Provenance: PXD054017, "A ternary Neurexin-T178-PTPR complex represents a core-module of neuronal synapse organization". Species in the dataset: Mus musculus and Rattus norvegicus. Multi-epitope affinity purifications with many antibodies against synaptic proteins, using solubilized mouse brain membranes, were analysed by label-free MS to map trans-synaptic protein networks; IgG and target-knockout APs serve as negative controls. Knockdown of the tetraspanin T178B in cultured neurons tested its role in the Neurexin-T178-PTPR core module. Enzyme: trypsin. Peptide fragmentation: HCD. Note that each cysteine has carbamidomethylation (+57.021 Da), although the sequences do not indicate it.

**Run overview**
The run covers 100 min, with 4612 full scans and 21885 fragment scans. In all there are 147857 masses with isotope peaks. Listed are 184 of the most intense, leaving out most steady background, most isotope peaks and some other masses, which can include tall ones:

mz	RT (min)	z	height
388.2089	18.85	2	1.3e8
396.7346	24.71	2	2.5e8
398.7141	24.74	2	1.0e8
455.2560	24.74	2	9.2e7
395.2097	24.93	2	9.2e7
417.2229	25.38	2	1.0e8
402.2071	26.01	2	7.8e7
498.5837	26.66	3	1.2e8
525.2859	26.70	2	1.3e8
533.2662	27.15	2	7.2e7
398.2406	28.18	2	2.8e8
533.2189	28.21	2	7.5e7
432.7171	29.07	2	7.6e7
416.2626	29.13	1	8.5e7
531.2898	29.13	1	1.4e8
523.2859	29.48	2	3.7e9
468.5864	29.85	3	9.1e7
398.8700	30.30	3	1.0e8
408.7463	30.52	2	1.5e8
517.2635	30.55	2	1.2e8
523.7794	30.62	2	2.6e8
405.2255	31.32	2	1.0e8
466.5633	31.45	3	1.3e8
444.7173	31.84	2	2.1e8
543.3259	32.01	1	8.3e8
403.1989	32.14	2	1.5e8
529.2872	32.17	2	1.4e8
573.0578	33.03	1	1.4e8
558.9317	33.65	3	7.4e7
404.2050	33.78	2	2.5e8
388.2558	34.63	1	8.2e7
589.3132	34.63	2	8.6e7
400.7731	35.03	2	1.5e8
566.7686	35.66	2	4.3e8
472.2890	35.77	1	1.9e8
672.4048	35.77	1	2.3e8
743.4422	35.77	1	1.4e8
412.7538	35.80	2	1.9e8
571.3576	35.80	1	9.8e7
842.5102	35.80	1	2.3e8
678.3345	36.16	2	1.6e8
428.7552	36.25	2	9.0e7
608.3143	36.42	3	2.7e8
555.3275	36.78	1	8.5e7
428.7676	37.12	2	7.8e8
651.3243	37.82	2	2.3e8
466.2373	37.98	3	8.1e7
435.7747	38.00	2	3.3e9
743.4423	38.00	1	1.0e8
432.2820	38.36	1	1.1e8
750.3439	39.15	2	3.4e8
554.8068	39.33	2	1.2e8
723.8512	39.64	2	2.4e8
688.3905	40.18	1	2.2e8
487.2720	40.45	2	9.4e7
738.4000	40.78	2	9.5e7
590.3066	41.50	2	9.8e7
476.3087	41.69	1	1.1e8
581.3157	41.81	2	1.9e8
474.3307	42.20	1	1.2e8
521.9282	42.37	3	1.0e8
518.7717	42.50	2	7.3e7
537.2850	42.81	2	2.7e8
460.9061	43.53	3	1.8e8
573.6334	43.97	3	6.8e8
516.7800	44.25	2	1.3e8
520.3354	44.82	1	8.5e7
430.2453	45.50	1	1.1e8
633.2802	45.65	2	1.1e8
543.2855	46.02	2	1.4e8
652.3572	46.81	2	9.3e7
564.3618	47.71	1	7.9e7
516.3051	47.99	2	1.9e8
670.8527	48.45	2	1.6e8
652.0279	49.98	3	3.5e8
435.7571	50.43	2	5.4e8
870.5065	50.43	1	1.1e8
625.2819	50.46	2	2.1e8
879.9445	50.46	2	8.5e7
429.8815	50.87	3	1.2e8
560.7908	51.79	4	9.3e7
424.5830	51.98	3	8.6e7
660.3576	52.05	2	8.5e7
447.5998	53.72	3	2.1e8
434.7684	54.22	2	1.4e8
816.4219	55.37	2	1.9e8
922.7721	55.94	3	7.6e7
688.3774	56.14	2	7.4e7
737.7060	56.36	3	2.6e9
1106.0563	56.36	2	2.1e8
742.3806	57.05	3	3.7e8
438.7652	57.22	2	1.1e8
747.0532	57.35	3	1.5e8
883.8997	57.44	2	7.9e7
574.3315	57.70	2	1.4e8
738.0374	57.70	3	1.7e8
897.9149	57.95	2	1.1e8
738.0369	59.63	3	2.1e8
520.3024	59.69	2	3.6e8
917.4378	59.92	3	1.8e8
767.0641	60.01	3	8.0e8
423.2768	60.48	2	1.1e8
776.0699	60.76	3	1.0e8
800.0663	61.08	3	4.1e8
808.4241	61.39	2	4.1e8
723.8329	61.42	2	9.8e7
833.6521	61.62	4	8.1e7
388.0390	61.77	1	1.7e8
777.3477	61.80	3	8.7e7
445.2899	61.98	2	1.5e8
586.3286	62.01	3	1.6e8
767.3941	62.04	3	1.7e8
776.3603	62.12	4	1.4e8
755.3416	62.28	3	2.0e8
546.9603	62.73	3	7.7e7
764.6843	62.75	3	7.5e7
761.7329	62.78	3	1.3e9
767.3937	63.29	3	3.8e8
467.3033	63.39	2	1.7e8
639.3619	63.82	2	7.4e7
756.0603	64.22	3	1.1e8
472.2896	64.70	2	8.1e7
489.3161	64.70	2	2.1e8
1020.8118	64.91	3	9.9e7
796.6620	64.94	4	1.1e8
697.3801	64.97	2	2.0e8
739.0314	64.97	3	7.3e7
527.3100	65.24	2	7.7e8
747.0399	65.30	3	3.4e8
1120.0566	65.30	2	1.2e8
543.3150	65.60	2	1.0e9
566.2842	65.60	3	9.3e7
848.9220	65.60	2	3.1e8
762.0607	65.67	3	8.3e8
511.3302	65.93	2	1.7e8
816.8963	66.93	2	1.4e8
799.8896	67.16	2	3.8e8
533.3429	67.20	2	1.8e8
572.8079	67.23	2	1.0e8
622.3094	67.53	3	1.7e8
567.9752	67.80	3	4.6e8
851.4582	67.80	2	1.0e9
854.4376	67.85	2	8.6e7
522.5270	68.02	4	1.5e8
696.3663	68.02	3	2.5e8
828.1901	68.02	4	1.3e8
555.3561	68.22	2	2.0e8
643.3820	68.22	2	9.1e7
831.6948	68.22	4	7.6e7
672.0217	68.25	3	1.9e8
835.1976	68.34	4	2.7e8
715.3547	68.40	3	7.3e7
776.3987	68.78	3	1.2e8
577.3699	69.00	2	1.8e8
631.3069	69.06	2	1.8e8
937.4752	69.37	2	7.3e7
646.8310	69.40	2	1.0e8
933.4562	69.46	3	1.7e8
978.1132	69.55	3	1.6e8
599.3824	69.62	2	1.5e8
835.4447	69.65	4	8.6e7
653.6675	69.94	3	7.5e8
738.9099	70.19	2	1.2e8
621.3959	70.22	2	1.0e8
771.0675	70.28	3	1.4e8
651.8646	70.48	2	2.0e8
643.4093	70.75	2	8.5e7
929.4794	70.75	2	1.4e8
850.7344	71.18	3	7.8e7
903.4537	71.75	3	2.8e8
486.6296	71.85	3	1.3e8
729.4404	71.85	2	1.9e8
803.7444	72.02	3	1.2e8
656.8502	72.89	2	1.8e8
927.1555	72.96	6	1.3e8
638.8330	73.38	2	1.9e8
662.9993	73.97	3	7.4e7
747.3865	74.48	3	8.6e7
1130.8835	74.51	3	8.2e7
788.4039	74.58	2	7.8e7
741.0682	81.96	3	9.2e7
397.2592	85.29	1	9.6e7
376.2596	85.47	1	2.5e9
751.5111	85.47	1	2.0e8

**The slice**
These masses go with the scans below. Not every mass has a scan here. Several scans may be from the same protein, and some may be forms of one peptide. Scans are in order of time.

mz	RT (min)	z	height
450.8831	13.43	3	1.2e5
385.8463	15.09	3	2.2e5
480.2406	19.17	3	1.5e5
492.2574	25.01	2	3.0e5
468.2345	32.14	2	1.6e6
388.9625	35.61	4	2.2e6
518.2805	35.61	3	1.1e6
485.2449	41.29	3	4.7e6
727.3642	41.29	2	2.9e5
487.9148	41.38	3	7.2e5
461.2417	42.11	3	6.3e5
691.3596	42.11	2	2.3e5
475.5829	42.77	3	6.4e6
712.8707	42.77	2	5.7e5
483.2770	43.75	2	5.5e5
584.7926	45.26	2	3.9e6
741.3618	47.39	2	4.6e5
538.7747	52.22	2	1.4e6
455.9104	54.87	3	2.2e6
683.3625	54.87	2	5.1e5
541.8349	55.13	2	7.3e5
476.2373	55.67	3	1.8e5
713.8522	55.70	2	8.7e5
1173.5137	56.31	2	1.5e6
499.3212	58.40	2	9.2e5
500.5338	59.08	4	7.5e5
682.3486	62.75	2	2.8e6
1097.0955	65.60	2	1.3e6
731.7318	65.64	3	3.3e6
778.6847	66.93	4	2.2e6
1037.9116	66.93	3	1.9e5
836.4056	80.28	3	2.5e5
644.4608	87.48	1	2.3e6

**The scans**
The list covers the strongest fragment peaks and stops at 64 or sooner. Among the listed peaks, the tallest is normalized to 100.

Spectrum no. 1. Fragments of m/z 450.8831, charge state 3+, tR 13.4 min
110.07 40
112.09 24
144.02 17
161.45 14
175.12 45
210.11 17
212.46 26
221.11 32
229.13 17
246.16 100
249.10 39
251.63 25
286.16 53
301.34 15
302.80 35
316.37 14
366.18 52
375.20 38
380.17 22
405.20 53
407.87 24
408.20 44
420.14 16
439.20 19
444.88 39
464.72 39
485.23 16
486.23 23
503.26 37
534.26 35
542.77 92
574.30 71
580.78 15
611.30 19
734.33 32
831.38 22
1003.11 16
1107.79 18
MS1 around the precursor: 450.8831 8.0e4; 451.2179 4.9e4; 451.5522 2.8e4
Identified fragments: 246.16 y2 | 542.77 y9++ | 574.30 y5 | 405.20 b3-H2O | 175.12 y1 | 110.07 H immonium | 464.72 y8++ | 249.10 b2-H2O | 444.88 precursor-H2O+++ | 375.20 y3 | 503.26 y4 | 534.26 y9-NH3++ | 734.33 y6 | 251.63 b4-H2O++ | 112.09 R-NH3 immonium | 407.87 y10+++ | 486.23 y4-NH3 | 380.17 b6-H2O++ | 831.38 y7 | 611.30 y10++ | 229.13 y2-NH3
Likeliest peptide: EHRPPCAQEAR (near certain)
From: Sequestosome-1 (Sqstm1, O08623, Rattus norvegicus)

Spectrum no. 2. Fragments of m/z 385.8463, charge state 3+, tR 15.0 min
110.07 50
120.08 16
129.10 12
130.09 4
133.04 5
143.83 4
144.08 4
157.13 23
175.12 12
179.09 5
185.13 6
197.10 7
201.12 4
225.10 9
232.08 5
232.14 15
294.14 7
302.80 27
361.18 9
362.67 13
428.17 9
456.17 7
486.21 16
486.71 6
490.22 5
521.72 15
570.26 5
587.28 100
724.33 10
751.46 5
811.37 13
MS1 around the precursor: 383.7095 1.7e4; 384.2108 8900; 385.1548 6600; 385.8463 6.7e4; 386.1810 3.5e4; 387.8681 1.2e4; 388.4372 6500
Identified fragments: 587.28 y5 | 110.07 H immonium | 157.13 a2 | 486.21 y8++ | 232.14 y2 | 521.72 y9++ | 362.67 y6++ | 811.37 y7 | 175.12 y1 | 724.33 y6 | 225.10 int(SH) | 361.18 y3 | 456.17 int(ACSH) | 294.14 y5++ | 197.10 int(SH-CO) | 185.13 b2 | 133.04 C(cam) immonium | 570.26 y5-NH3 | 490.22 y4
Likeliest peptide: LACSHPEEGR (near certain)
From: Neuron-specific vesicular protein calcyon (Caly, P58821, Rattus norvegicus)

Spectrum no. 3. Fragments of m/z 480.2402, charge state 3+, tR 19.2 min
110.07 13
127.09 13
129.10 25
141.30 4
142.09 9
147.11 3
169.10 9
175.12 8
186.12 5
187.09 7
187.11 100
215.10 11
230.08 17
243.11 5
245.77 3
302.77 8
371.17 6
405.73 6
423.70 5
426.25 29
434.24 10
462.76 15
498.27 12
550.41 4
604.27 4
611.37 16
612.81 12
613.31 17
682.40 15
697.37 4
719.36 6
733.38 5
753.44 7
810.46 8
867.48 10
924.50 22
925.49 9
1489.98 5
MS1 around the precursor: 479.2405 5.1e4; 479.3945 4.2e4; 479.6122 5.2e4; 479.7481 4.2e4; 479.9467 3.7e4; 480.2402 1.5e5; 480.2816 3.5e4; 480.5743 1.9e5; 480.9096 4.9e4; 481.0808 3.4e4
Identified fragments: 187.11 a2 | 426.25 y4 | 924.50 y11 | 613.31 y15++ M+1 | 230.08 int(GGD) | 611.37 y6 | 682.40 y7 | 462.76 y11++ | 498.27 y12++ | 612.81 y15++ | 215.10 b2 | 434.24 y10++ | 867.48 y10 | 810.46 y9 | 175.12 y1 | 753.44 y8 | 405.73 y9++ | 186.12 int(GK) | 243.11 int(AGGG)
Likeliest peptide: DVGGDAGGGAAGKPGPR (near certain)
From: RING-type E3 ubiquitin transferase (Marchf9, M0RDZ7, Rattus norvegicus)

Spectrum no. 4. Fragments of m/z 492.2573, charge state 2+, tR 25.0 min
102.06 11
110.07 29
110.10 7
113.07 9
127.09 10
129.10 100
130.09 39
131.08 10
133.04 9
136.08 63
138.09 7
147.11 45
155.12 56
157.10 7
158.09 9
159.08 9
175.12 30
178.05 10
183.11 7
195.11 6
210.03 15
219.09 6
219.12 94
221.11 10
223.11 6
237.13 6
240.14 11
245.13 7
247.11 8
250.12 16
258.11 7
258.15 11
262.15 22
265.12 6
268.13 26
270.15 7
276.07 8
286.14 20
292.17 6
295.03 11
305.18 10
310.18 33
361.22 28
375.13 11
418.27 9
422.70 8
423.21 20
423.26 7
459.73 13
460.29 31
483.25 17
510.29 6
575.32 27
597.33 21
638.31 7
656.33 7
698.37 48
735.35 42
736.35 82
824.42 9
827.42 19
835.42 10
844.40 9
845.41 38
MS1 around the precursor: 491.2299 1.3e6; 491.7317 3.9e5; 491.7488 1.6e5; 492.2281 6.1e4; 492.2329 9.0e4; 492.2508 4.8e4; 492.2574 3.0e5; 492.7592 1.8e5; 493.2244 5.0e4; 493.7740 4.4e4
Identified fragments: 129.10 a1 | 136.08 Y immonium | 698.37 y6 | 147.11 y1 | 130.09 y1-NH3 | 310.18 y2 | 268.13 b2-H2O | 597.33 y5 | 286.14 b2 | 827.42 y7 | 483.25 precursor-H2O++ | 258.15 a2 | 102.06 E immonium | 656.33 b6-H2O | 423.26 y3 | 157.10 b1 | 292.17 y2-H2O | 510.29 y4
Likeliest peptide: [+27.9949]-KETSSLYK (very likely)
From: Glioblastoma amplified sequence (Nipsnap2, Q5RK08, Rattus norvegicus)

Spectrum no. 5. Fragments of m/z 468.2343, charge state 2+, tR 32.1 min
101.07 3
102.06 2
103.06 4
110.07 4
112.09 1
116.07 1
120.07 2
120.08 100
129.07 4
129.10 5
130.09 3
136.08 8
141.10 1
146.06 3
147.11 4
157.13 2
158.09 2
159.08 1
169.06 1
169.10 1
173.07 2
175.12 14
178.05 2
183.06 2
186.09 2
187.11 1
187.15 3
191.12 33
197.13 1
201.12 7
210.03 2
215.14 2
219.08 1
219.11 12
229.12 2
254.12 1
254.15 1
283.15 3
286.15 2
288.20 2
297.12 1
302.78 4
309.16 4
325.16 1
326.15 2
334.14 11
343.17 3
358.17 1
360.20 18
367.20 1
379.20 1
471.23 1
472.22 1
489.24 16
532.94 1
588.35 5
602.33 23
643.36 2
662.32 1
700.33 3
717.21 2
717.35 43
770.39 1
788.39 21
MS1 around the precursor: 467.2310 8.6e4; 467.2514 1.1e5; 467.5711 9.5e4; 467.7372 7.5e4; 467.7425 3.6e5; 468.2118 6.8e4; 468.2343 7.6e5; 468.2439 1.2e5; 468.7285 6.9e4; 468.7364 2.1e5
Identified fragments: 120.08 F immonium | 717.35 y6 | 191.12 a2 | 602.33 y5 | 788.39 y7 | 360.20 y3 | 489.24 y4 | 175.12 y1 | 219.11 b2 | 334.14 b3 | 201.12 int(DL-CO) | 700.33 y6-NH3 | 343.17 y3-NH3 | 101.07 Q immonium | 158.09 y1-NH3 | 286.15 y2-NH3 | 102.06 E immonium | 229.12 int(DL) | 186.09 int(GQ) | 471.23 y4-H2O | 112.09 R-NH3 immonium | 472.22 y4-NH3 | 358.17 int(DLE)
Likeliest peptide: FADLEGQR (near certain)
From: Neuron-specific vesicular protein calcyon (Caly, P58821, Rattus norvegicus)

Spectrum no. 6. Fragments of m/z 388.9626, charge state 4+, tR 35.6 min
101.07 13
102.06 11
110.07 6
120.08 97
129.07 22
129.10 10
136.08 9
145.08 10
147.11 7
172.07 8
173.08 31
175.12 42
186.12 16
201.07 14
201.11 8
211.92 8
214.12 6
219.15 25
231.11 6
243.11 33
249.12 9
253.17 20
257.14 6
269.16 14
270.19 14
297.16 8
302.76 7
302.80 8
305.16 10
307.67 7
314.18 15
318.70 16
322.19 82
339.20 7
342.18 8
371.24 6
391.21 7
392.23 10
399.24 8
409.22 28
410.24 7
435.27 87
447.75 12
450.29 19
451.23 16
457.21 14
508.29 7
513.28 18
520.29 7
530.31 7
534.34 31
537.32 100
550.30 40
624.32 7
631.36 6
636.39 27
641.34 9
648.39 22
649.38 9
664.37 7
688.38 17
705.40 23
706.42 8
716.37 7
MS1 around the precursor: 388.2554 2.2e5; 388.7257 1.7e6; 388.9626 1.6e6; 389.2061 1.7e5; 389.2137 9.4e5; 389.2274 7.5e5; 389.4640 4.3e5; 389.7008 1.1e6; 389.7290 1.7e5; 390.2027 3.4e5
Identified fragments: 537.32 y4 | 120.08 F immonium | 636.39 y5 | 253.17 b2-NH3 | 450.29 y3 | 513.28 b4 | 318.70 y5++ | 269.16 y4++ | 270.19 b2 | 101.07 Q immonium | 447.75 y7-H2O++ | 102.06 E immonium | 129.10 y1-H2O | 392.23 y6++ | 641.34 b5 | 399.24 b3 | 147.11 y1 | 520.29 y4-NH3 | 624.32 b5-NH3 | 391.21 int(SFR) | 257.14 b4++ | 371.24 a3
Likeliest peptide: LRENQEFVSFRK (near certain)
From: Glioblastoma amplified sequence (Nipsnap2, Q5RK08, Rattus norvegicus)
Probable second peptide in the scan: AGNVIFR (2+), giving 129.07 b2 | 175.12 y1 | 243.11 b3 | 322.19 y2 | 342.18 b4 | 435.27 y3 | 534.34 y4 | 648.39 y5 | 705.40 y6

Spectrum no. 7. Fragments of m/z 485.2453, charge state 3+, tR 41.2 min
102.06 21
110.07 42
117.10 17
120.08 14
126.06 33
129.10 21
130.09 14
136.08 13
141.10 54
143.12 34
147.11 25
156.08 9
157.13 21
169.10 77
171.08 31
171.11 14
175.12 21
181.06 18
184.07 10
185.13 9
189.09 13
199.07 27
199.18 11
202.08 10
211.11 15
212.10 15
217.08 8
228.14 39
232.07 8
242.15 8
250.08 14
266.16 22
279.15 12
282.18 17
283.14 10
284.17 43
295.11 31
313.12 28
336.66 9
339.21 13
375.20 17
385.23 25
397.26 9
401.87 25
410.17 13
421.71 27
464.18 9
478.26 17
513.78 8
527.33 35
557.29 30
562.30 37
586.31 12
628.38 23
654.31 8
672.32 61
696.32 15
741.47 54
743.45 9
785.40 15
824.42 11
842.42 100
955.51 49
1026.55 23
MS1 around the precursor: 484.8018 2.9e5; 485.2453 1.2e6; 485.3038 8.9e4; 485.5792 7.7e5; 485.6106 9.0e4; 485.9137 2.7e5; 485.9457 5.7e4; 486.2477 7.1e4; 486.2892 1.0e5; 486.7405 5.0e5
Identified fragments: 842.42 y7 | 169.10 int(PA) | 672.32 y5 | 141.10 int(PA-CO) | 955.51 y8 | 284.17 y2 | 110.07 H immonium | 562.30 y10++ | 143.12 int(LG-CO) | 557.29 y4 | 313.12 b3-H2O | 199.07 b2-H2O | 421.71 y7++ | 147.11 y1 | 1026.55 y9 | 266.16 y2-H2O | 129.10 y1-H2O | 157.13 int(AL-CO) | 102.06 a1 | 282.18 int(PAL) | 375.20 y10+++ | 478.26 y8++ | 212.10 int(NP) | 785.40 y6 | 171.11 int(LG) | 130.09 y1-NH3 | 339.21 int(PALG) | 410.17 b4-H2O | 189.09 a2 | 279.15 y4++ | 824.42 y7-H2O | 202.08 int(SN) | 283.14 int(NPA) | 184.07 int(SN-H2O) | 185.13 int(AL) | 397.26 y3 | 336.66 y5++ | 513.78 y9++ | 242.15 int(ALG) | 654.31 b12++ | 217.08 b2
Likeliest peptide: ESNPALGIDCLHK (near certain)
From: T-complex protein 1 subunit epsilon (Cct5, Q68FQ0, Rattus norvegicus)

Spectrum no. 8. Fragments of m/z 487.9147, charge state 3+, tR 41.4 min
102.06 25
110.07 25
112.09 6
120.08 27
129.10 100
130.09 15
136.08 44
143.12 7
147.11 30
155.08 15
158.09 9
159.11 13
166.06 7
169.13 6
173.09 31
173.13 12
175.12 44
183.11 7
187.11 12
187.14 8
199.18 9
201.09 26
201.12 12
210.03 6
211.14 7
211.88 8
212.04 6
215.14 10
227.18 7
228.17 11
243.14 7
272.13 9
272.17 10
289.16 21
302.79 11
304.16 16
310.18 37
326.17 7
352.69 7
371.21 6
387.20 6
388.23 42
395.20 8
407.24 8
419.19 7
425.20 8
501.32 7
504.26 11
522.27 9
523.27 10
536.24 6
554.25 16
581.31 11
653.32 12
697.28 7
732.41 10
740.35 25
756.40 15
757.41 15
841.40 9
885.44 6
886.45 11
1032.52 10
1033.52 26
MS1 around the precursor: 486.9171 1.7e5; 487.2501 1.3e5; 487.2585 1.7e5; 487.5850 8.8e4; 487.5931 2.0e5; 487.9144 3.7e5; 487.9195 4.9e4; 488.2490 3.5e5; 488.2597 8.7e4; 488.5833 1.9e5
Identified fragments: 129.10 y1-H2O | 136.08 Y immonium | 310.18 y2 | 147.11 y1 | 740.35 y6 | 110.07 H immonium | 102.06 E immonium | 554.25 y4 | 130.09 y1-NH3 | 653.32 y5 | 504.26 b4-H2O | 522.27 b4 | 841.40 y7 | 425.20 y3 | 407.24 b3 | 166.06 b1 | 352.69 b6-H2O++ | 536.24 y4-H2O
Likeliest peptide: [+27.9949]-HKLDVTSVEDYK (very likely)
From: T-complex protein 1 subunit epsilon (Cct5, Q68FQ0, Rattus norvegicus)

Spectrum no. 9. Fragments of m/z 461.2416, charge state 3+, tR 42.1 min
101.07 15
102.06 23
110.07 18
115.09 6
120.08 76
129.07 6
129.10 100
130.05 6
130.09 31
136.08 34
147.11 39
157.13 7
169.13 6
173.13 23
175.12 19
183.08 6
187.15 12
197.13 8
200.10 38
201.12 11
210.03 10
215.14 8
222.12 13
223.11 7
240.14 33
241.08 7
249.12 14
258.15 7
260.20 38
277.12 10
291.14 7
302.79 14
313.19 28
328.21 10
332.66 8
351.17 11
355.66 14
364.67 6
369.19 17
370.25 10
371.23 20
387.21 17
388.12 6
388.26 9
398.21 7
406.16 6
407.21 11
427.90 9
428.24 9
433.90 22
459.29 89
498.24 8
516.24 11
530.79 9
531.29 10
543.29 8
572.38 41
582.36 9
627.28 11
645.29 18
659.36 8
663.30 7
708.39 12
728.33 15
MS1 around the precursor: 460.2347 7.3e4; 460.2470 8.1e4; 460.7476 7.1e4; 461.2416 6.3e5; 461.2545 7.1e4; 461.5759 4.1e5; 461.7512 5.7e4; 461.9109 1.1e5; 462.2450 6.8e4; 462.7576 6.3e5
Identified fragments: 129.10 y1-H2O | 459.29 y4 | 120.08 F immonium | 572.38 y5 | 147.11 y1 | 200.10 int(AQ) | 260.20 y2 | 240.14 b2-H2O | 130.09 y1-NH3 | 313.19 int(IAQ) | 102.06 a1 | 371.23 y3-NH3 | 645.29 b5-H2O | 387.21 b3-H2O | 101.07 Q immonium | 249.12 int(FE-CO) | 516.24 b4-H2O | 370.25 y3-H2O | 277.12 int(FE) | 388.26 y3 | 663.30 b5 | 258.15 b2 | 406.16 int(FEE)
Likeliest peptide: EKFEEM[+15.9949]IAQIK (near certain)
From: T-complex protein 1 subunit epsilon (Cct5, Q68FQ0, Rattus norvegicus)

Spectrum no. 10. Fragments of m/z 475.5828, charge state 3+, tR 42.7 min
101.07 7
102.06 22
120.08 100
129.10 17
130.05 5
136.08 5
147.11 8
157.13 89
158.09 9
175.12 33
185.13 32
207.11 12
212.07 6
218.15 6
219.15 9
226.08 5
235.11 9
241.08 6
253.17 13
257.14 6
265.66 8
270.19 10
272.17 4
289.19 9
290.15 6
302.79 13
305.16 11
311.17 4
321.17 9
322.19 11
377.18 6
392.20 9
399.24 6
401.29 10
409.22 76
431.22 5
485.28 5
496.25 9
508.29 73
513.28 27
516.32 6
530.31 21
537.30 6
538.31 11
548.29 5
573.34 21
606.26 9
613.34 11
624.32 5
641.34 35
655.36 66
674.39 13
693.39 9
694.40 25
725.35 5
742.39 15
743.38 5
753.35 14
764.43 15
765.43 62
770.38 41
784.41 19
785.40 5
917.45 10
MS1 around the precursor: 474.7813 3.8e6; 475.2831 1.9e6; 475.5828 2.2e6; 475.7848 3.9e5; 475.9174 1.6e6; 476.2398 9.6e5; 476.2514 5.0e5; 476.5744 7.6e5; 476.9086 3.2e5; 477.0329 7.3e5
Against scan 6, the neutral mass is about 128.09 Da lighter. Shared peaks include that scan's b2, b3, b4, b4++ and b5. Shifted by that mass: that scan's y3 to 322.19 (y2 here), y4 to 409.22 (y3 here), y5 to 508.29 (y4 here).
Identified fragments: 120.08 F immonium | 409.22 y3 | 508.29 y4 | 655.36 y5 | 770.38 b6 | 641.34 b5 | 175.12 y1 | 513.28 b4 | 102.06 E immonium | 784.41 y6 | 753.35 b6-NH3 | 253.17 b2-NH3 | 207.11 int(SF-CO) | 613.34 a5 | 305.16 y2-NH3 | 322.19 y2 | 270.19 b2 | 917.45 b7 | 235.11 int(SF) | 392.20 y3-NH3 | 496.25 b4-NH3 | 321.17 b5++ | 158.09 y1-NH3 | 101.07 Q immonium | 399.24 b3 | 257.14 b4++ | 377.18 b6-NH3++ | 485.28 a4 | 624.32 b5-NH3
Likeliest peptide: LRENQEFVSFR (near certain)
From: Glioblastoma amplified sequence (Nipsnap2, Q5RK08, Rattus norvegicus)
Probable second peptide in the scan: ALAGVTFAAK (2+), giving 147.11 y1 | 185.13 b2 | 218.15 y2 | 289.19 y3 | 537.30 y5 | 693.39 y7 | 764.43 y8

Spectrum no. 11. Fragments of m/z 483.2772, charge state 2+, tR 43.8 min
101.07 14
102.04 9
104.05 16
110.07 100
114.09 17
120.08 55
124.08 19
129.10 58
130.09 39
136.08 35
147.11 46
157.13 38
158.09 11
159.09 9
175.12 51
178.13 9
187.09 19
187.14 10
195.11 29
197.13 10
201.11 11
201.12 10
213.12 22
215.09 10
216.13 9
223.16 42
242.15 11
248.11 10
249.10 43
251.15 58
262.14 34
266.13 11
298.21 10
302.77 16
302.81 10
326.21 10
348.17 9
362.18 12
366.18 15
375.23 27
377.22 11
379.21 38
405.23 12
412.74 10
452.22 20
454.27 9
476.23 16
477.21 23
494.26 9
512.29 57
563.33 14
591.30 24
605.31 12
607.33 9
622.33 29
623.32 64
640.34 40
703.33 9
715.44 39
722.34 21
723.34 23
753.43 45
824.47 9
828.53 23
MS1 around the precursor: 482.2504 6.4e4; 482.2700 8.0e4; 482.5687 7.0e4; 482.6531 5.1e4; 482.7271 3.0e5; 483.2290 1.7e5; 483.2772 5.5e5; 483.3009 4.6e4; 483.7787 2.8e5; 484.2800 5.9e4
Identified fragments: 110.07 H immonium | 623.32 y5-NH3 | 129.10 y1-H2O | 251.15 int(HL) | 512.29 y4 | 147.11 y1 | 753.43 y6 | 223.16 int(HL-CO) | 640.34 y5 | 130.09 y1-NH3 | 379.21 int(IQH) | 262.14 y2 | 622.33 y5-H2O | 195.11 b2-H2O | 375.23 y3 | 213.12 b2 | 114.09 a1 | 366.18 int(HLD) | 101.07 Q immonium | 266.13 int(QH) | 242.15 int(IQ) | 377.22 y6++ | 298.21 a3 | 412.74 y7++ | 326.21 b3 | 454.27 b4 | 824.47 y7
Likeliest peptide: [+27.9949]-IAIQHLDK (very likely)
From: T-complex protein 1 subunit epsilon (Cct5, Q68FQ0, Rattus norvegicus)

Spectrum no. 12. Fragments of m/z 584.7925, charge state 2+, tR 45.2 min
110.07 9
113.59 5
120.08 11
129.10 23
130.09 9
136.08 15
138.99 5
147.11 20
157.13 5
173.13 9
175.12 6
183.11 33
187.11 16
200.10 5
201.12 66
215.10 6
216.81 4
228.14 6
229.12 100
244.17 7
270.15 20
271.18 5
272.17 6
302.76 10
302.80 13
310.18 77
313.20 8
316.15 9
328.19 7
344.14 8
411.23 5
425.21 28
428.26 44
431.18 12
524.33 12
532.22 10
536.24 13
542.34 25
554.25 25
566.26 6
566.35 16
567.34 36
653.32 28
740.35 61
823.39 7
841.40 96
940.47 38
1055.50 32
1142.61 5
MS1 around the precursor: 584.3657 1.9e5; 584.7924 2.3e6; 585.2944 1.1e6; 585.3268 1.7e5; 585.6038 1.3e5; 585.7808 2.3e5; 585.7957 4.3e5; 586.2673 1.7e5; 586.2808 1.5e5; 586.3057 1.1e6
Against scan 8, the neutral mass is about 293.15 Da lighter. The peaks in common include that scan's y1, y2, y3, y4, y5, y6 and y7. Moved by the same mass: scan 8's b4 to 229.12 (b2 here).
Identified fragments: 229.12 b2 | 841.40 y7 | 310.18 y2 | 201.12 a2 | 740.35 y6 | 940.47 y8 | 1055.50 y9 | 653.32 y5 | 425.21 y3 | 554.25 y4 | 129.10 y1-H2O | 147.11 y1 | 187.11 int(SV) | 136.08 Y immonium | 536.24 y4-H2O | 431.18 int(SVED) | 316.15 int(DVT) | 130.09 y1-NH3 | 344.14 int(VED) | 823.39 y7-H2O | 328.19 b3 | 215.10 int(DV) | 411.23 b4-H2O
Likeliest peptide: LDVTSVEDYK (near certain)
From: T-complex protein 1 subunit epsilon (Cct5, Q68FQ0, Rattus norvegicus)

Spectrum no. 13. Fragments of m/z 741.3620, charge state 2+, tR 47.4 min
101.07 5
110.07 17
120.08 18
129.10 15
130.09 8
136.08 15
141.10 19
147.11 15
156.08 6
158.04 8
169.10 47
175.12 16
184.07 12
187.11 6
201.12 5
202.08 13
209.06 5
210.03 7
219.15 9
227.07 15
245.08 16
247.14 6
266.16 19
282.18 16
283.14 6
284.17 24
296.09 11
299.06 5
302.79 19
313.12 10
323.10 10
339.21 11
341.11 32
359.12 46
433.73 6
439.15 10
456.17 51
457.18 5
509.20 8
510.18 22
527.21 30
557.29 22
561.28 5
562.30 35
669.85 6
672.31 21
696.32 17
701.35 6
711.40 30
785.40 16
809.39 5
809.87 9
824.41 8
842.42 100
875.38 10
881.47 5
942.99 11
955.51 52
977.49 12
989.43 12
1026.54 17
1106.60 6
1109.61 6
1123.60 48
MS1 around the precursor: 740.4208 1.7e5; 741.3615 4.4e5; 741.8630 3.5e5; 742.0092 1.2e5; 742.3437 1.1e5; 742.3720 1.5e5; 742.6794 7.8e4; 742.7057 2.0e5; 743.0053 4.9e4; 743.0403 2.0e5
Relative to scan 7, the neutral mass is about 28.00 Da heavier. Shared peaks include scan 7's y2, y4, y5, y6, y7, y8, y9 and y10++. Moved by the same mass: scan 7's b2 to 245.08.
Identified fragments: 842.42 y7 | 955.51 y8 | 456.17 b4 | 1123.60 y10 | 169.10 int(PA) | 359.12 b3 | 562.30 y10++ | 341.11 b3-H2O | 527.21 b5 | 284.17 y2 | 510.18 b5-NH3 | 557.29 y4 | 672.31 y5 | 266.16 y2-H2O | 141.10 int(PA-CO) | 1026.54 y9 | 110.07 H immonium | 785.40 y6 | 282.18 int(PAL) | 245.08 b2 | 227.07 b2-H2O | 147.11 y1 | 129.10 y1-H2O | 202.08 int(SN) | 184.07 int(SN-H2O) | 339.21 int(PALG) | 439.15 b4-NH3 | 824.41 y7-H2O | 509.20 b5-H2O | 130.09 y1-NH3 | 158.04 b1 | 283.14 int(NPA)
Likeliest peptide: [+27.9949]-ESNPALGIDCLHK (very likely)
From: T-complex protein 1 subunit epsilon (Cct5, Q68FQ0, Rattus norvegicus)

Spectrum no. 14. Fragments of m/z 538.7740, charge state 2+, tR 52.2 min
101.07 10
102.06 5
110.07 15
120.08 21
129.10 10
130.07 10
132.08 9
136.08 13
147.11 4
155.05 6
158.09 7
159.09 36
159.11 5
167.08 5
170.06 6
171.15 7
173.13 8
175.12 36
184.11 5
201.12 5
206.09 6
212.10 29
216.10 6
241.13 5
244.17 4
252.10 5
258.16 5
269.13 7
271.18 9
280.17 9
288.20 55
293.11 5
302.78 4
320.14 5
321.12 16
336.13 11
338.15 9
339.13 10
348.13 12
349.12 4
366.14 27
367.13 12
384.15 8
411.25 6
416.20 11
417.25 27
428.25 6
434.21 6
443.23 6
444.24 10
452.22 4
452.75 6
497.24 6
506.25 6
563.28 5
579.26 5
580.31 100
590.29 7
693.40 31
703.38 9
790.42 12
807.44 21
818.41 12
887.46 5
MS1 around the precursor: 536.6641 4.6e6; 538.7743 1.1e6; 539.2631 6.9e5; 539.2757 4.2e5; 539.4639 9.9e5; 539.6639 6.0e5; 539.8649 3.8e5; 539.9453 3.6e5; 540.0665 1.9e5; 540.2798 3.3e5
Identified fragments: 580.31 y4 | 288.20 y2 | 175.12 y1 | 693.40 y5 | 212.10 int(PN) | 366.14 b4-H2O | 417.25 y3 | 807.44 y6 | 136.08 Y immonium | 367.13 b4-NH3 | 790.42 y6-NH3 | 444.24 y7-NH3++ | 271.18 y2-NH3 | 384.15 b4 | 158.09 y1-NH3 | 269.13 int(GPN) | 155.05 b2-H2O | 452.75 y7++ | 497.24 b5 | 102.06 E immonium | 252.10 b3-H2O | 293.11 int(YE) | 184.11 int(PN-CO) | 887.46 y7-NH3 | 563.28 y4-NH3
Likeliest peptide: [+27.9949]-SGPNIYELR (very likely)
From: Glioblastoma amplified sequence (Nipsnap2, Q5RK08, Rattus norvegicus)

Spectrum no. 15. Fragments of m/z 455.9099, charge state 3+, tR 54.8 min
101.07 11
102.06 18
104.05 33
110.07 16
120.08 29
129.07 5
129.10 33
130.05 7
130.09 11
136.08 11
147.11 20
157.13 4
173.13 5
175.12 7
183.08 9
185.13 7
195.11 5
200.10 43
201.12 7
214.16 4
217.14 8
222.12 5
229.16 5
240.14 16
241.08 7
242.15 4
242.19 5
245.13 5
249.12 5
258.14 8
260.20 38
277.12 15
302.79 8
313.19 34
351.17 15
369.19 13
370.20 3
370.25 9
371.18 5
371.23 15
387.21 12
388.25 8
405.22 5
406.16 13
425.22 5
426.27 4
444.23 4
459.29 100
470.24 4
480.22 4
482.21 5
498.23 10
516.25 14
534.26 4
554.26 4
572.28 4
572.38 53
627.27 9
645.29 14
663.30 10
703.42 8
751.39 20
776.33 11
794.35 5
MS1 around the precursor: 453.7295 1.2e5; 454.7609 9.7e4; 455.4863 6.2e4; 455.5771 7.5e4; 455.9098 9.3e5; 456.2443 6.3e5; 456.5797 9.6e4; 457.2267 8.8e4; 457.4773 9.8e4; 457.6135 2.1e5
Compared with scan 9, this peptide measures about 16.00 Da lighter. Shared peaks include that scan's b2, b5, y1, y2, y3, y4 and y5.
Identified fragments: 459.29 y4 | 572.38 y5 | 200.10 int(AQ) | 260.20 y2 | 313.19 int(IAQ) | 104.05 M immonium | 129.10 y1-H2O | 120.08 F immonium | 147.11 y1 | 102.06 a1 | 240.14 b2-H2O | 277.12 int(FE) | 371.23 y3-NH3 | 645.29 b5-H2O | 516.25 b4-H2O | 406.16 int(FEE) | 387.21 b3-H2O | 101.07 Q immonium | 776.33 b6-H2O | 130.09 y1-NH3 | 663.30 b5 | 370.25 y3-H2O | 703.42 y6 | 388.25 y3 | 217.14 int(MI-CO) | 258.14 b2 | 185.13 int(IA) | 245.13 int(MI) | 794.35 b6 | 405.22 b3 | 249.12 int(FE-CO) | 242.19 y2-H2O | 214.16 int(QI-CO) | 444.23 int(MIAQ) | 534.26 b4 | 242.15 int(QI) | 426.27 int(IAQI) | 157.13 int(IA-CO) | 370.20 y9+++
Likeliest peptide: EKFEEMIAQIK (near certain)
From: T-complex protein 1 subunit epsilon (Cct5, Q68FQ0, Rattus norvegicus)

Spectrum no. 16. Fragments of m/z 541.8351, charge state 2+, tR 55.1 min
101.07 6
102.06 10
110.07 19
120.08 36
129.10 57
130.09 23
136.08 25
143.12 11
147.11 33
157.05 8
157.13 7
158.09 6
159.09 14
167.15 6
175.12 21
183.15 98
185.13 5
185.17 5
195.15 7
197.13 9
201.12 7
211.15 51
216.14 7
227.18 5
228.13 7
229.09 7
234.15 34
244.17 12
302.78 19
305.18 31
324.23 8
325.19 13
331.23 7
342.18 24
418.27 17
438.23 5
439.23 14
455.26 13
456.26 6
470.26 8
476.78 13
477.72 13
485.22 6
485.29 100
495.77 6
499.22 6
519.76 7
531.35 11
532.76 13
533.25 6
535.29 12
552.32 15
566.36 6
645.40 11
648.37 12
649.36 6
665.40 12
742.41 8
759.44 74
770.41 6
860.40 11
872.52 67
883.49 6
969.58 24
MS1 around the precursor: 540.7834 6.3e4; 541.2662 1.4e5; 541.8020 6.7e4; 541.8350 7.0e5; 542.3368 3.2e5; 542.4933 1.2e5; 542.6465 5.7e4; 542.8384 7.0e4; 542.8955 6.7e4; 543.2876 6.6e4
Identified fragments: 485.29 y9++ | 183.15 a2 | 759.44 y7 | 872.52 y8 | 129.10 y1-H2O | 211.15 b2 | 234.15 y2 | 147.11 y1 | 305.18 y3 | 342.18 int(LNN) | 969.58 y9 | 130.09 y1-NH3 | 418.27 y4 | 552.32 b5 | 439.23 int(PLNN) | 455.26 int(LNNL) | 476.78 y9-NH3++ | 325.19 int(PLN) | 665.40 b6 | 535.29 b5-NH3 | 648.37 b6-NH3 | 531.35 y5 | 645.40 y6 | 324.23 b3 | 742.41 y7-NH3 | 228.13 int(LN) | 229.09 int(NN) | 216.14 y2-H2O | 157.13 int(LA-CO) | 227.18 int(LL) | 185.13 int(LA)
Likeliest peptide: LPLNNLLASK (near certain)
From: Gamma-aminobutyric acid receptor subunit alpha-5 (Gabra5, Q8BHJ7, Mus musculus) (or a close relative)

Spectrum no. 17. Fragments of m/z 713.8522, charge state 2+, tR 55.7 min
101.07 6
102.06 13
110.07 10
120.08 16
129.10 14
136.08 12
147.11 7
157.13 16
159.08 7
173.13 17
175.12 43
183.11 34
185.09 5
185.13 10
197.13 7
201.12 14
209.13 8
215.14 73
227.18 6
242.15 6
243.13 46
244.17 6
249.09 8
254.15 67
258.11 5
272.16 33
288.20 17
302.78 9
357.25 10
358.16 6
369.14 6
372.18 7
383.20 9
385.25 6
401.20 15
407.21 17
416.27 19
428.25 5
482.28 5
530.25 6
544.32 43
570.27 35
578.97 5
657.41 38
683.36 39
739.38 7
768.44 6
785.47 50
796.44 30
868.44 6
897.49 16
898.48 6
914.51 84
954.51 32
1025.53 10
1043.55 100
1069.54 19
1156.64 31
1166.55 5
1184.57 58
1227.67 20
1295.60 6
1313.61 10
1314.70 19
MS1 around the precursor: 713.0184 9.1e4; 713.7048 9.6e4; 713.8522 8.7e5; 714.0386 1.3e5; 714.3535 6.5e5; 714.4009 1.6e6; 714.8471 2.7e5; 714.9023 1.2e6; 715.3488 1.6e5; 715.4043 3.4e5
Identified fragments: 215.14 a2 | 254.15 int(GTL-H2O) | 1184.57 y10 | 243.13 b2 | 175.12 y1 | 683.36 y5 | 570.27 y4 | 272.16 int(GTL) | 954.51 y8 | 796.44 y6 | 1069.54 y9 | 407.21 y3 | 897.49 y7 | 102.06 E immonium | 136.08 Y immonium | 1313.61 y11 | 358.16 b3 | 385.25 int(GTLL) | 1295.60 y11-H2O | 1166.55 y10-H2O
Likeliest peptide: LEDDGTLLYTMR (near certain)
From: Gamma-aminobutyric acid receptor subunit alpha-5 (Gabra5, Q8BHJ7, Mus musculus)

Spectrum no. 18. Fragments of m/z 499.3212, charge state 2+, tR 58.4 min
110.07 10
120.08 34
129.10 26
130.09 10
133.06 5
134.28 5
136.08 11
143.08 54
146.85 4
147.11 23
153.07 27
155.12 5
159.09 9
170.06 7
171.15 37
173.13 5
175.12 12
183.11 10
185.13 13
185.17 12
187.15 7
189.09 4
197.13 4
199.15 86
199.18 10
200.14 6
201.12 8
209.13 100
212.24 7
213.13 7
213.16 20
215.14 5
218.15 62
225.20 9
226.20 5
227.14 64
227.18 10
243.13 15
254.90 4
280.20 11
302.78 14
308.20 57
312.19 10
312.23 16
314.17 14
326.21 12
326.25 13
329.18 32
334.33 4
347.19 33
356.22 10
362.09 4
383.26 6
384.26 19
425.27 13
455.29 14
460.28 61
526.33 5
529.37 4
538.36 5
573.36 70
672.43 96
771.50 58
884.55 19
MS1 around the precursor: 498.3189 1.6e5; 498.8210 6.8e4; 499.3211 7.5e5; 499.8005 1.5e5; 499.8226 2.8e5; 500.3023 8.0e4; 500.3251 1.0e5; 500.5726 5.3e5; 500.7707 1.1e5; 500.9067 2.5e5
Identified fragments: 573.36 y5 | 218.15 y2 | 460.28 y4 | 129.10 y1-H2O | 147.11 y1 | 884.55 y8 | 314.17 int(EIA) | 425.27 b4 | 227.18 b2 | 356.22 int(LEI) | 312.19 int(LTP) | 130.09 y1-NH3 | 199.18 a2 | 201.12 y2-NH3 | 200.14 y2-H2O | 538.36 b5
Likeliest peptide: LLTPLEIAK (likely) or LLTPLIEAK (long shot)
The peaks leave doubt about the order of one residue pair.
From: Isoform 5 of Dystonin (Dst, Q91ZU6-5, Mus musculus) (or a close relative), if the peptide is right

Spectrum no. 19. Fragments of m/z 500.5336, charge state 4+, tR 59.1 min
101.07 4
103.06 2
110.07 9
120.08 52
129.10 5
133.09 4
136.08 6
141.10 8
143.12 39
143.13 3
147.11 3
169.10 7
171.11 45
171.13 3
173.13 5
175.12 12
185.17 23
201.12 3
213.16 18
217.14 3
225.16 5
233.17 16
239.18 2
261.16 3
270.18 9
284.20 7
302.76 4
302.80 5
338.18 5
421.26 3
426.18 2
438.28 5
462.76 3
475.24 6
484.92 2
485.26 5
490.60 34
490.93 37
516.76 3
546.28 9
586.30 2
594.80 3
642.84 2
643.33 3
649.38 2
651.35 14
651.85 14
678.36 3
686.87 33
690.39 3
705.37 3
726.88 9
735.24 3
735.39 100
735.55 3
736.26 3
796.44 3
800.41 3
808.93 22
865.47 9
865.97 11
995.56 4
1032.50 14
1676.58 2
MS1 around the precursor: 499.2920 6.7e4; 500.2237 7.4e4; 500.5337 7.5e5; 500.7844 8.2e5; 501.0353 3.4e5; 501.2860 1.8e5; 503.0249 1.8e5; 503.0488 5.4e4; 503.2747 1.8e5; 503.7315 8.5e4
Identified fragments: 735.39 y13++ | 120.08 F immonium | 171.11 b2 | 143.12 a2 | 490.93 y13+++ M+1 | 490.60 y13+++ | 686.87 y12++ | 185.17 int(VL-CO) | 808.93 y14++ | 213.16 int(VL) | 233.17 int(LF-CO) | 1032.50 y9 | 651.85 y11++ M+1 | 651.35 y11++ | 175.12 y1 | 865.97 y15++ M+1 | 270.18 b3 | 726.88 y13-NH3++ | 110.07 H immonium | 546.28 y4 | 865.47 y15++ | 141.10 int(PA-CO) | 169.10 int(PA) | 284.20 int(AVL) | 136.08 Y immonium | 475.24 y3 | 438.28 int(PALR) | 338.18 y2 | 101.07 Q immonium | 678.36 y12-NH3++ | 261.16 int(LF) | 643.33 y11-NH3++ M+1 | 594.80 y10++ | 516.76 y9++ | 800.41 y14-NH3++ | 586.30 y10-NH3++ | 642.84 y11-NH3++
Likeliest peptide: VAVLFPALRPGGFQAHYR (near certain)
From: Sequestosome-1 (Sqstm1, O08623, Rattus norvegicus)

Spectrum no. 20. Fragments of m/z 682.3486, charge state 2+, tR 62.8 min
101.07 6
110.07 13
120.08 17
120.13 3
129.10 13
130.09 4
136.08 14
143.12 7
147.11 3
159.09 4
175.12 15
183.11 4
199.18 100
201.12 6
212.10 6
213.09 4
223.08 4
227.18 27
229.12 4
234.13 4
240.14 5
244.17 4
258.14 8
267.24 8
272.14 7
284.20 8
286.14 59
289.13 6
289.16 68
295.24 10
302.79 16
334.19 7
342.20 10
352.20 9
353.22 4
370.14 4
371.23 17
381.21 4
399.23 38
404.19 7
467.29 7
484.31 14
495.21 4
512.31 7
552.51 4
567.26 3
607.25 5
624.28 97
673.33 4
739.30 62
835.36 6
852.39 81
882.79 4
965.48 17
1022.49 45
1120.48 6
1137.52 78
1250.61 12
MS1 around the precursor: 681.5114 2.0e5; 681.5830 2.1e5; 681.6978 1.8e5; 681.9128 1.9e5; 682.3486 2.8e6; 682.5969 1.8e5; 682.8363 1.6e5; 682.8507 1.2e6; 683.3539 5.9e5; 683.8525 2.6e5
Identified fragments: 199.18 a2 | 624.28 y5 | 852.39 y7 | 1137.52 y10 | 289.16 y2 | 739.30 y6 | 286.14 int(LDG) | 1022.49 y9 | 399.23 b4 | 227.18 b2 | 371.23 a4 | 175.12 y1 | 484.31 a5 | 136.08 Y immonium | 1250.61 y11 | 342.20 b3 | 284.20 int(GLL) | 272.14 y2-NH3 | 404.19 y3 | 512.31 b5 | 1120.48 y10-NH3 | 835.36 y7-NH3 | 201.12 int(LD-CO) | 607.25 y5-NH3 | 229.12 int(LD) | 381.21 b4-H2O | 567.26 y4
Likeliest peptide: ILDGLLDGYDNR (near certain)
From: Gamma-aminobutyric acid receptor subunit alpha-5 (Gabra5, Q8BHJ7, Mus musculus)

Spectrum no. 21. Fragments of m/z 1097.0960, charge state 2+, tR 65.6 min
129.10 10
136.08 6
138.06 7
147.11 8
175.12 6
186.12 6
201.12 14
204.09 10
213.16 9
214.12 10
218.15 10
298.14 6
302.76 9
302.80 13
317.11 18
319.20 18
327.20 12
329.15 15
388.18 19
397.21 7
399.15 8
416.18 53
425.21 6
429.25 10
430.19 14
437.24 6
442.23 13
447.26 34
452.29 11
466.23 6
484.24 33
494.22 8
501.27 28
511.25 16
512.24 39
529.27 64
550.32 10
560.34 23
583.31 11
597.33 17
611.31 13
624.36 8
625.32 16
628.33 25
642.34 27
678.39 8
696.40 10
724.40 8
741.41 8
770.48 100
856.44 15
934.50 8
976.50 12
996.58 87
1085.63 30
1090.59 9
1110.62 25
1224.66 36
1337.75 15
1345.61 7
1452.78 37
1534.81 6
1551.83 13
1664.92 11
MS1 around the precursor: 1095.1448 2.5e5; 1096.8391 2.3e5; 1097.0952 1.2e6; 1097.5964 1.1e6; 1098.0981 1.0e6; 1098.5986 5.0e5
Identified fragments: 770.48 y7 | 996.58 y9 | 529.27 b5 | 416.18 int(SDNV) | 512.24 b5-NH3 | 1452.78 y13 | 1224.66 y11 | 447.26 y4 | 501.27 a5 | 642.34 b6 | 1110.62 y10 | 560.34 y5 | 317.11 int(SDN) | 319.20 y3 | 511.25 b5-H2O | 625.32 b6-NH3 | 856.44 b8 | 1337.75 y12 | 329.15 int(DNV) | 430.19 b4 | 201.12 b2 | 1551.83 y14 | 442.23 int(DNVL) | 327.20 int(NVL) | 452.29 int(PLIQ) | 1664.92 y15 | 550.32 int(PEPLI) | 129.10 y1-H2O | 214.12 int(NV) | 429.25 y4-H2O | 218.15 y2 | 213.16 int(VL) | 741.41 b7 | 678.39 int(PEPLIQ) | 724.40 b7-NH3 | 147.11 y1 | 298.14 b3-H2O | 186.12 int(NV-CO) | 1534.81 y14-NH3 | 437.24 int(PEPL)
Likeliest peptide: ISDNVLVDINNPEPLIQTAK (near certain)
From: T-complex protein 1 subunit epsilon (Cct5, Q68FQ0, Rattus norvegicus)

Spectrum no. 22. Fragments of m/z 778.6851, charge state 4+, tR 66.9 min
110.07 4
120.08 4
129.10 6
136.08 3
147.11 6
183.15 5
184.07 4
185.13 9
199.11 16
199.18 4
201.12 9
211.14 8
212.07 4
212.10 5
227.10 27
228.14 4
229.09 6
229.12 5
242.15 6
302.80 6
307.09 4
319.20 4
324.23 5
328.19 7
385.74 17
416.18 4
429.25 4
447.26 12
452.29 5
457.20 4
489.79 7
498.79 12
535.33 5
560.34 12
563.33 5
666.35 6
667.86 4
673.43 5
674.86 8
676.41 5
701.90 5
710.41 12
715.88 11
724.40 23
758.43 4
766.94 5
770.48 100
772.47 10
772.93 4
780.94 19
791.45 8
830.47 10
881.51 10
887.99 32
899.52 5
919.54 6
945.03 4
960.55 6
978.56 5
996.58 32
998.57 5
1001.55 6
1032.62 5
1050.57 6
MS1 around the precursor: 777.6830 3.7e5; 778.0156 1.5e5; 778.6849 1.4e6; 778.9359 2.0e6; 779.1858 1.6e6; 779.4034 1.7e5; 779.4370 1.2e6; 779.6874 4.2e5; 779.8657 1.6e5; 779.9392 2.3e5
Compared with scan 21, this peptide measures about 918.53 Da heavier. Recurring here: that scan's y1, y3, y4, y5, y7 and y9.
Identified fragments: 770.48 y7 | 887.99 b16++ | 996.58 y9 | 227.10 int(PE) | 724.40 b13++ | 780.94 b14++ | 385.74 y7++ | 199.11 int(PE-CO) | 498.79 y9++ | 560.34 y5 | 447.26 y4 | 715.88 b13-NH3++ | 881.51 y8-H2O | 830.47 b15++ | 185.13 b2 | 201.12 y2-NH3 | 211.14 int(PL) | 791.45 b7 | 674.86 b12++ | 328.19 int(LVD) | 489.79 y9-H2O++ | 229.09 int(NN) | 147.11 y1 | 666.35 b12-NH3++ | 919.54 b8 | 242.15 int(IQ) | 129.10 y1-H2O | 1001.55 b18++ | 183.15 int(PL-CO) | 899.52 y8 | 563.33 b5 | 452.29 int(PLIQ) | 673.43 y6 | 676.41 b6 | 212.10 int(NP) | 1032.62 b9 | 978.56 y9-H2O | 324.23 int(PLI) | 229.12 int(LD) | 416.18 int(SDNV) | 319.20 y3 | 429.25 y4-H2O | 228.14 int(IN) | 110.07 H immonium | 457.20 int(DINN)
Likeliest peptide: IAIQHLDKISDNVLVDINNPEPLIQTAK (near certain)
From: T-complex protein 1 subunit epsilon (Cct5, Q68FQ0, Rattus norvegicus)

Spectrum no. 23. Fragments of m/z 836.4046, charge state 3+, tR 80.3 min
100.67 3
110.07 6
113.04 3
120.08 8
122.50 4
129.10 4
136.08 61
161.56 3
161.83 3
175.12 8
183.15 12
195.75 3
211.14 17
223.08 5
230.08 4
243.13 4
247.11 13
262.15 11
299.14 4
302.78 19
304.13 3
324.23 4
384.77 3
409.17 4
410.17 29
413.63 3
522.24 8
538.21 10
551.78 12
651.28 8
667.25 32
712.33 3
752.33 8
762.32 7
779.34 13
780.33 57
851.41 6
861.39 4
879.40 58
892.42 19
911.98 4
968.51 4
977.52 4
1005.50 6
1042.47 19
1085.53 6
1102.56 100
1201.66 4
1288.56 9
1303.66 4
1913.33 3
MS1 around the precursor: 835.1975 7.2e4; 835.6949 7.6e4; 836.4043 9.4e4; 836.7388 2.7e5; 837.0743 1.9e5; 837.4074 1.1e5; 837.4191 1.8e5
Identified fragments: 1102.56 y9 | 136.08 Y immonium | 879.40 b7 | 780.33 b6 | 667.25 b5 | 1042.47 b8 | 892.42 y7 | 211.14 int(PL) | 779.34 y6 | 183.15 int(PL-CO) | 551.78 y9++ | 262.15 y2 | 538.21 b4 | 1288.56 b10-H2O | 752.33 a6 | 175.12 y1 | 522.24 y4 | 651.28 y5 | 762.32 b6-H2O | 851.41 a7 | 1005.50 y8 | 1085.53 y9-NH3 | 110.07 H immonium | 223.08 b2 | 324.23 int(PLI) | 861.39 b7-H2O | 911.98 y15-H2O++ | 409.17 b3
Likeliest peptide: [+27.9949]-HGWEELVYYTVPLIQEMESR (very likely)
From: Glioblastoma amplified sequence (Nipsnap2, Q5RK08, Rattus norvegicus)

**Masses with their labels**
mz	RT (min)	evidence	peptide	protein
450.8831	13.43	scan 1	EHRPPCAQEAR	Sqstm1
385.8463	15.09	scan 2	LACSHPEEGR	Caly
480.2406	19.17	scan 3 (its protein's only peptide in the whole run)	DVGGDAGGGAAGKPGPR	Marchf9 (rests on one peptide)
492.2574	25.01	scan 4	[+27.9949]-KETSSLYK	Nipsnap2
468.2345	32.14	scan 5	FADLEGQR	Caly
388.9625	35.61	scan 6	LRENQEFVSFRK	Nipsnap2
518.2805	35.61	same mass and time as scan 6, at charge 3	LRENQEFVSFRK	Nipsnap2
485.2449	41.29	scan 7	ESNPALGIDCLHK	Cct5
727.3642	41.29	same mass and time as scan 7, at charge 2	ESNPALGIDCLHK	Cct5
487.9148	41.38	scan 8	[+27.9949]-HKLDVTSVEDYK	Cct5
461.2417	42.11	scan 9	EKFEEM[+15.9949]IAQIK	Cct5
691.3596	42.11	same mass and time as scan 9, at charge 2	EKFEEM[+15.9949]IAQIK	Cct5
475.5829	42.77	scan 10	LRENQEFVSFR	Nipsnap2
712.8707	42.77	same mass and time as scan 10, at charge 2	LRENQEFVSFR	Nipsnap2
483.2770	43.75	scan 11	[+27.9949]-IAIQHLDK	Cct5
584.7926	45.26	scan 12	LDVTSVEDYK	Cct5
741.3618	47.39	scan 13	[+27.9949]-ESNPALGIDCLHK	Cct5
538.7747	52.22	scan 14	[+27.9949]-SGPNIYELR	Nipsnap2
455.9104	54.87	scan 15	EKFEEMIAQIK	Cct5
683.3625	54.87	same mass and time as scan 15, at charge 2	EKFEEMIAQIK	Cct5
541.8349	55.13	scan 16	LPLNNLLASK	Gabra5 (or a close relative)
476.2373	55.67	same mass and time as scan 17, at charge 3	LEDDGTLLYTMR	Gabra5
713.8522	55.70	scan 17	LEDDGTLLYTMR	Gabra5
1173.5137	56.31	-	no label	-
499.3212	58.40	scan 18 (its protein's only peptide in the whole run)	LLTPLEIAK (uncertain)	Dst (or a close relative), if the peptide is right (rests on one peptide)
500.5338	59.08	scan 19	VAVLFPALRPGGFQAHYR	Sqstm1
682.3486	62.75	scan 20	ILDGLLDGYDNR	Gabra5
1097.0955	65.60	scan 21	ISDNVLVDINNPEPLIQTAK	Cct5
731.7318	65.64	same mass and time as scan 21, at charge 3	ISDNVLVDINNPEPLIQTAK	Cct5
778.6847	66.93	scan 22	IAIQHLDKISDNVLVDINNPEPLIQTAK	Cct5
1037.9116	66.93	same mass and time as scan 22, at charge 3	IAIQHLDKISDNVLVDINNPEPLIQTAK	Cct5
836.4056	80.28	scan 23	[+27.9949]-HGWEELVYYTVPLIQEMESR	Nipsnap2
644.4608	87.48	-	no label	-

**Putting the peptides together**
- Scans 1 and 19: 2 peptides of Sequestosome-1 (Sqstm1, O08623, Rattus norvegicus). These scans cover residues 49-66 and 106-116 of its 439 residues.
- Scans 2 and 5: 2 peptides of Neuron-specific vesicular protein calcyon (Caly, P58821, Rattus norvegicus). These scans cover residues 65-82 of its 226 residues.
- Scans 4, 6, 10, 14 and 23: 5 peptides of Glioblastoma amplified sequence (Nipsnap2, Q5RK08, Rattus norvegicus). These scans cover residues 63-70, 139-150, 177-185 and 251-270 of its 281 residues.
- Scans 7, 8, 9, 11, 12, 13, 15, 21 and 22: 7 peptides of T-complex protein 1 subunit epsilon (Cct5, Q68FQ0, Rattus norvegicus). These scans cover residues 143-170, 264-275, 283-293 and 484-496 of its 541 residues.
- Scans 16, 17 and 20: 3 peptides of Gamma-aminobutyric acid receptor subunit alpha-5 (Gabra5, Q8BHJ7, Mus musculus). These scans cover residues 52-63, 118-127 and 155-166 of its 463 residues. 1 of the peptides could also come from a close relative.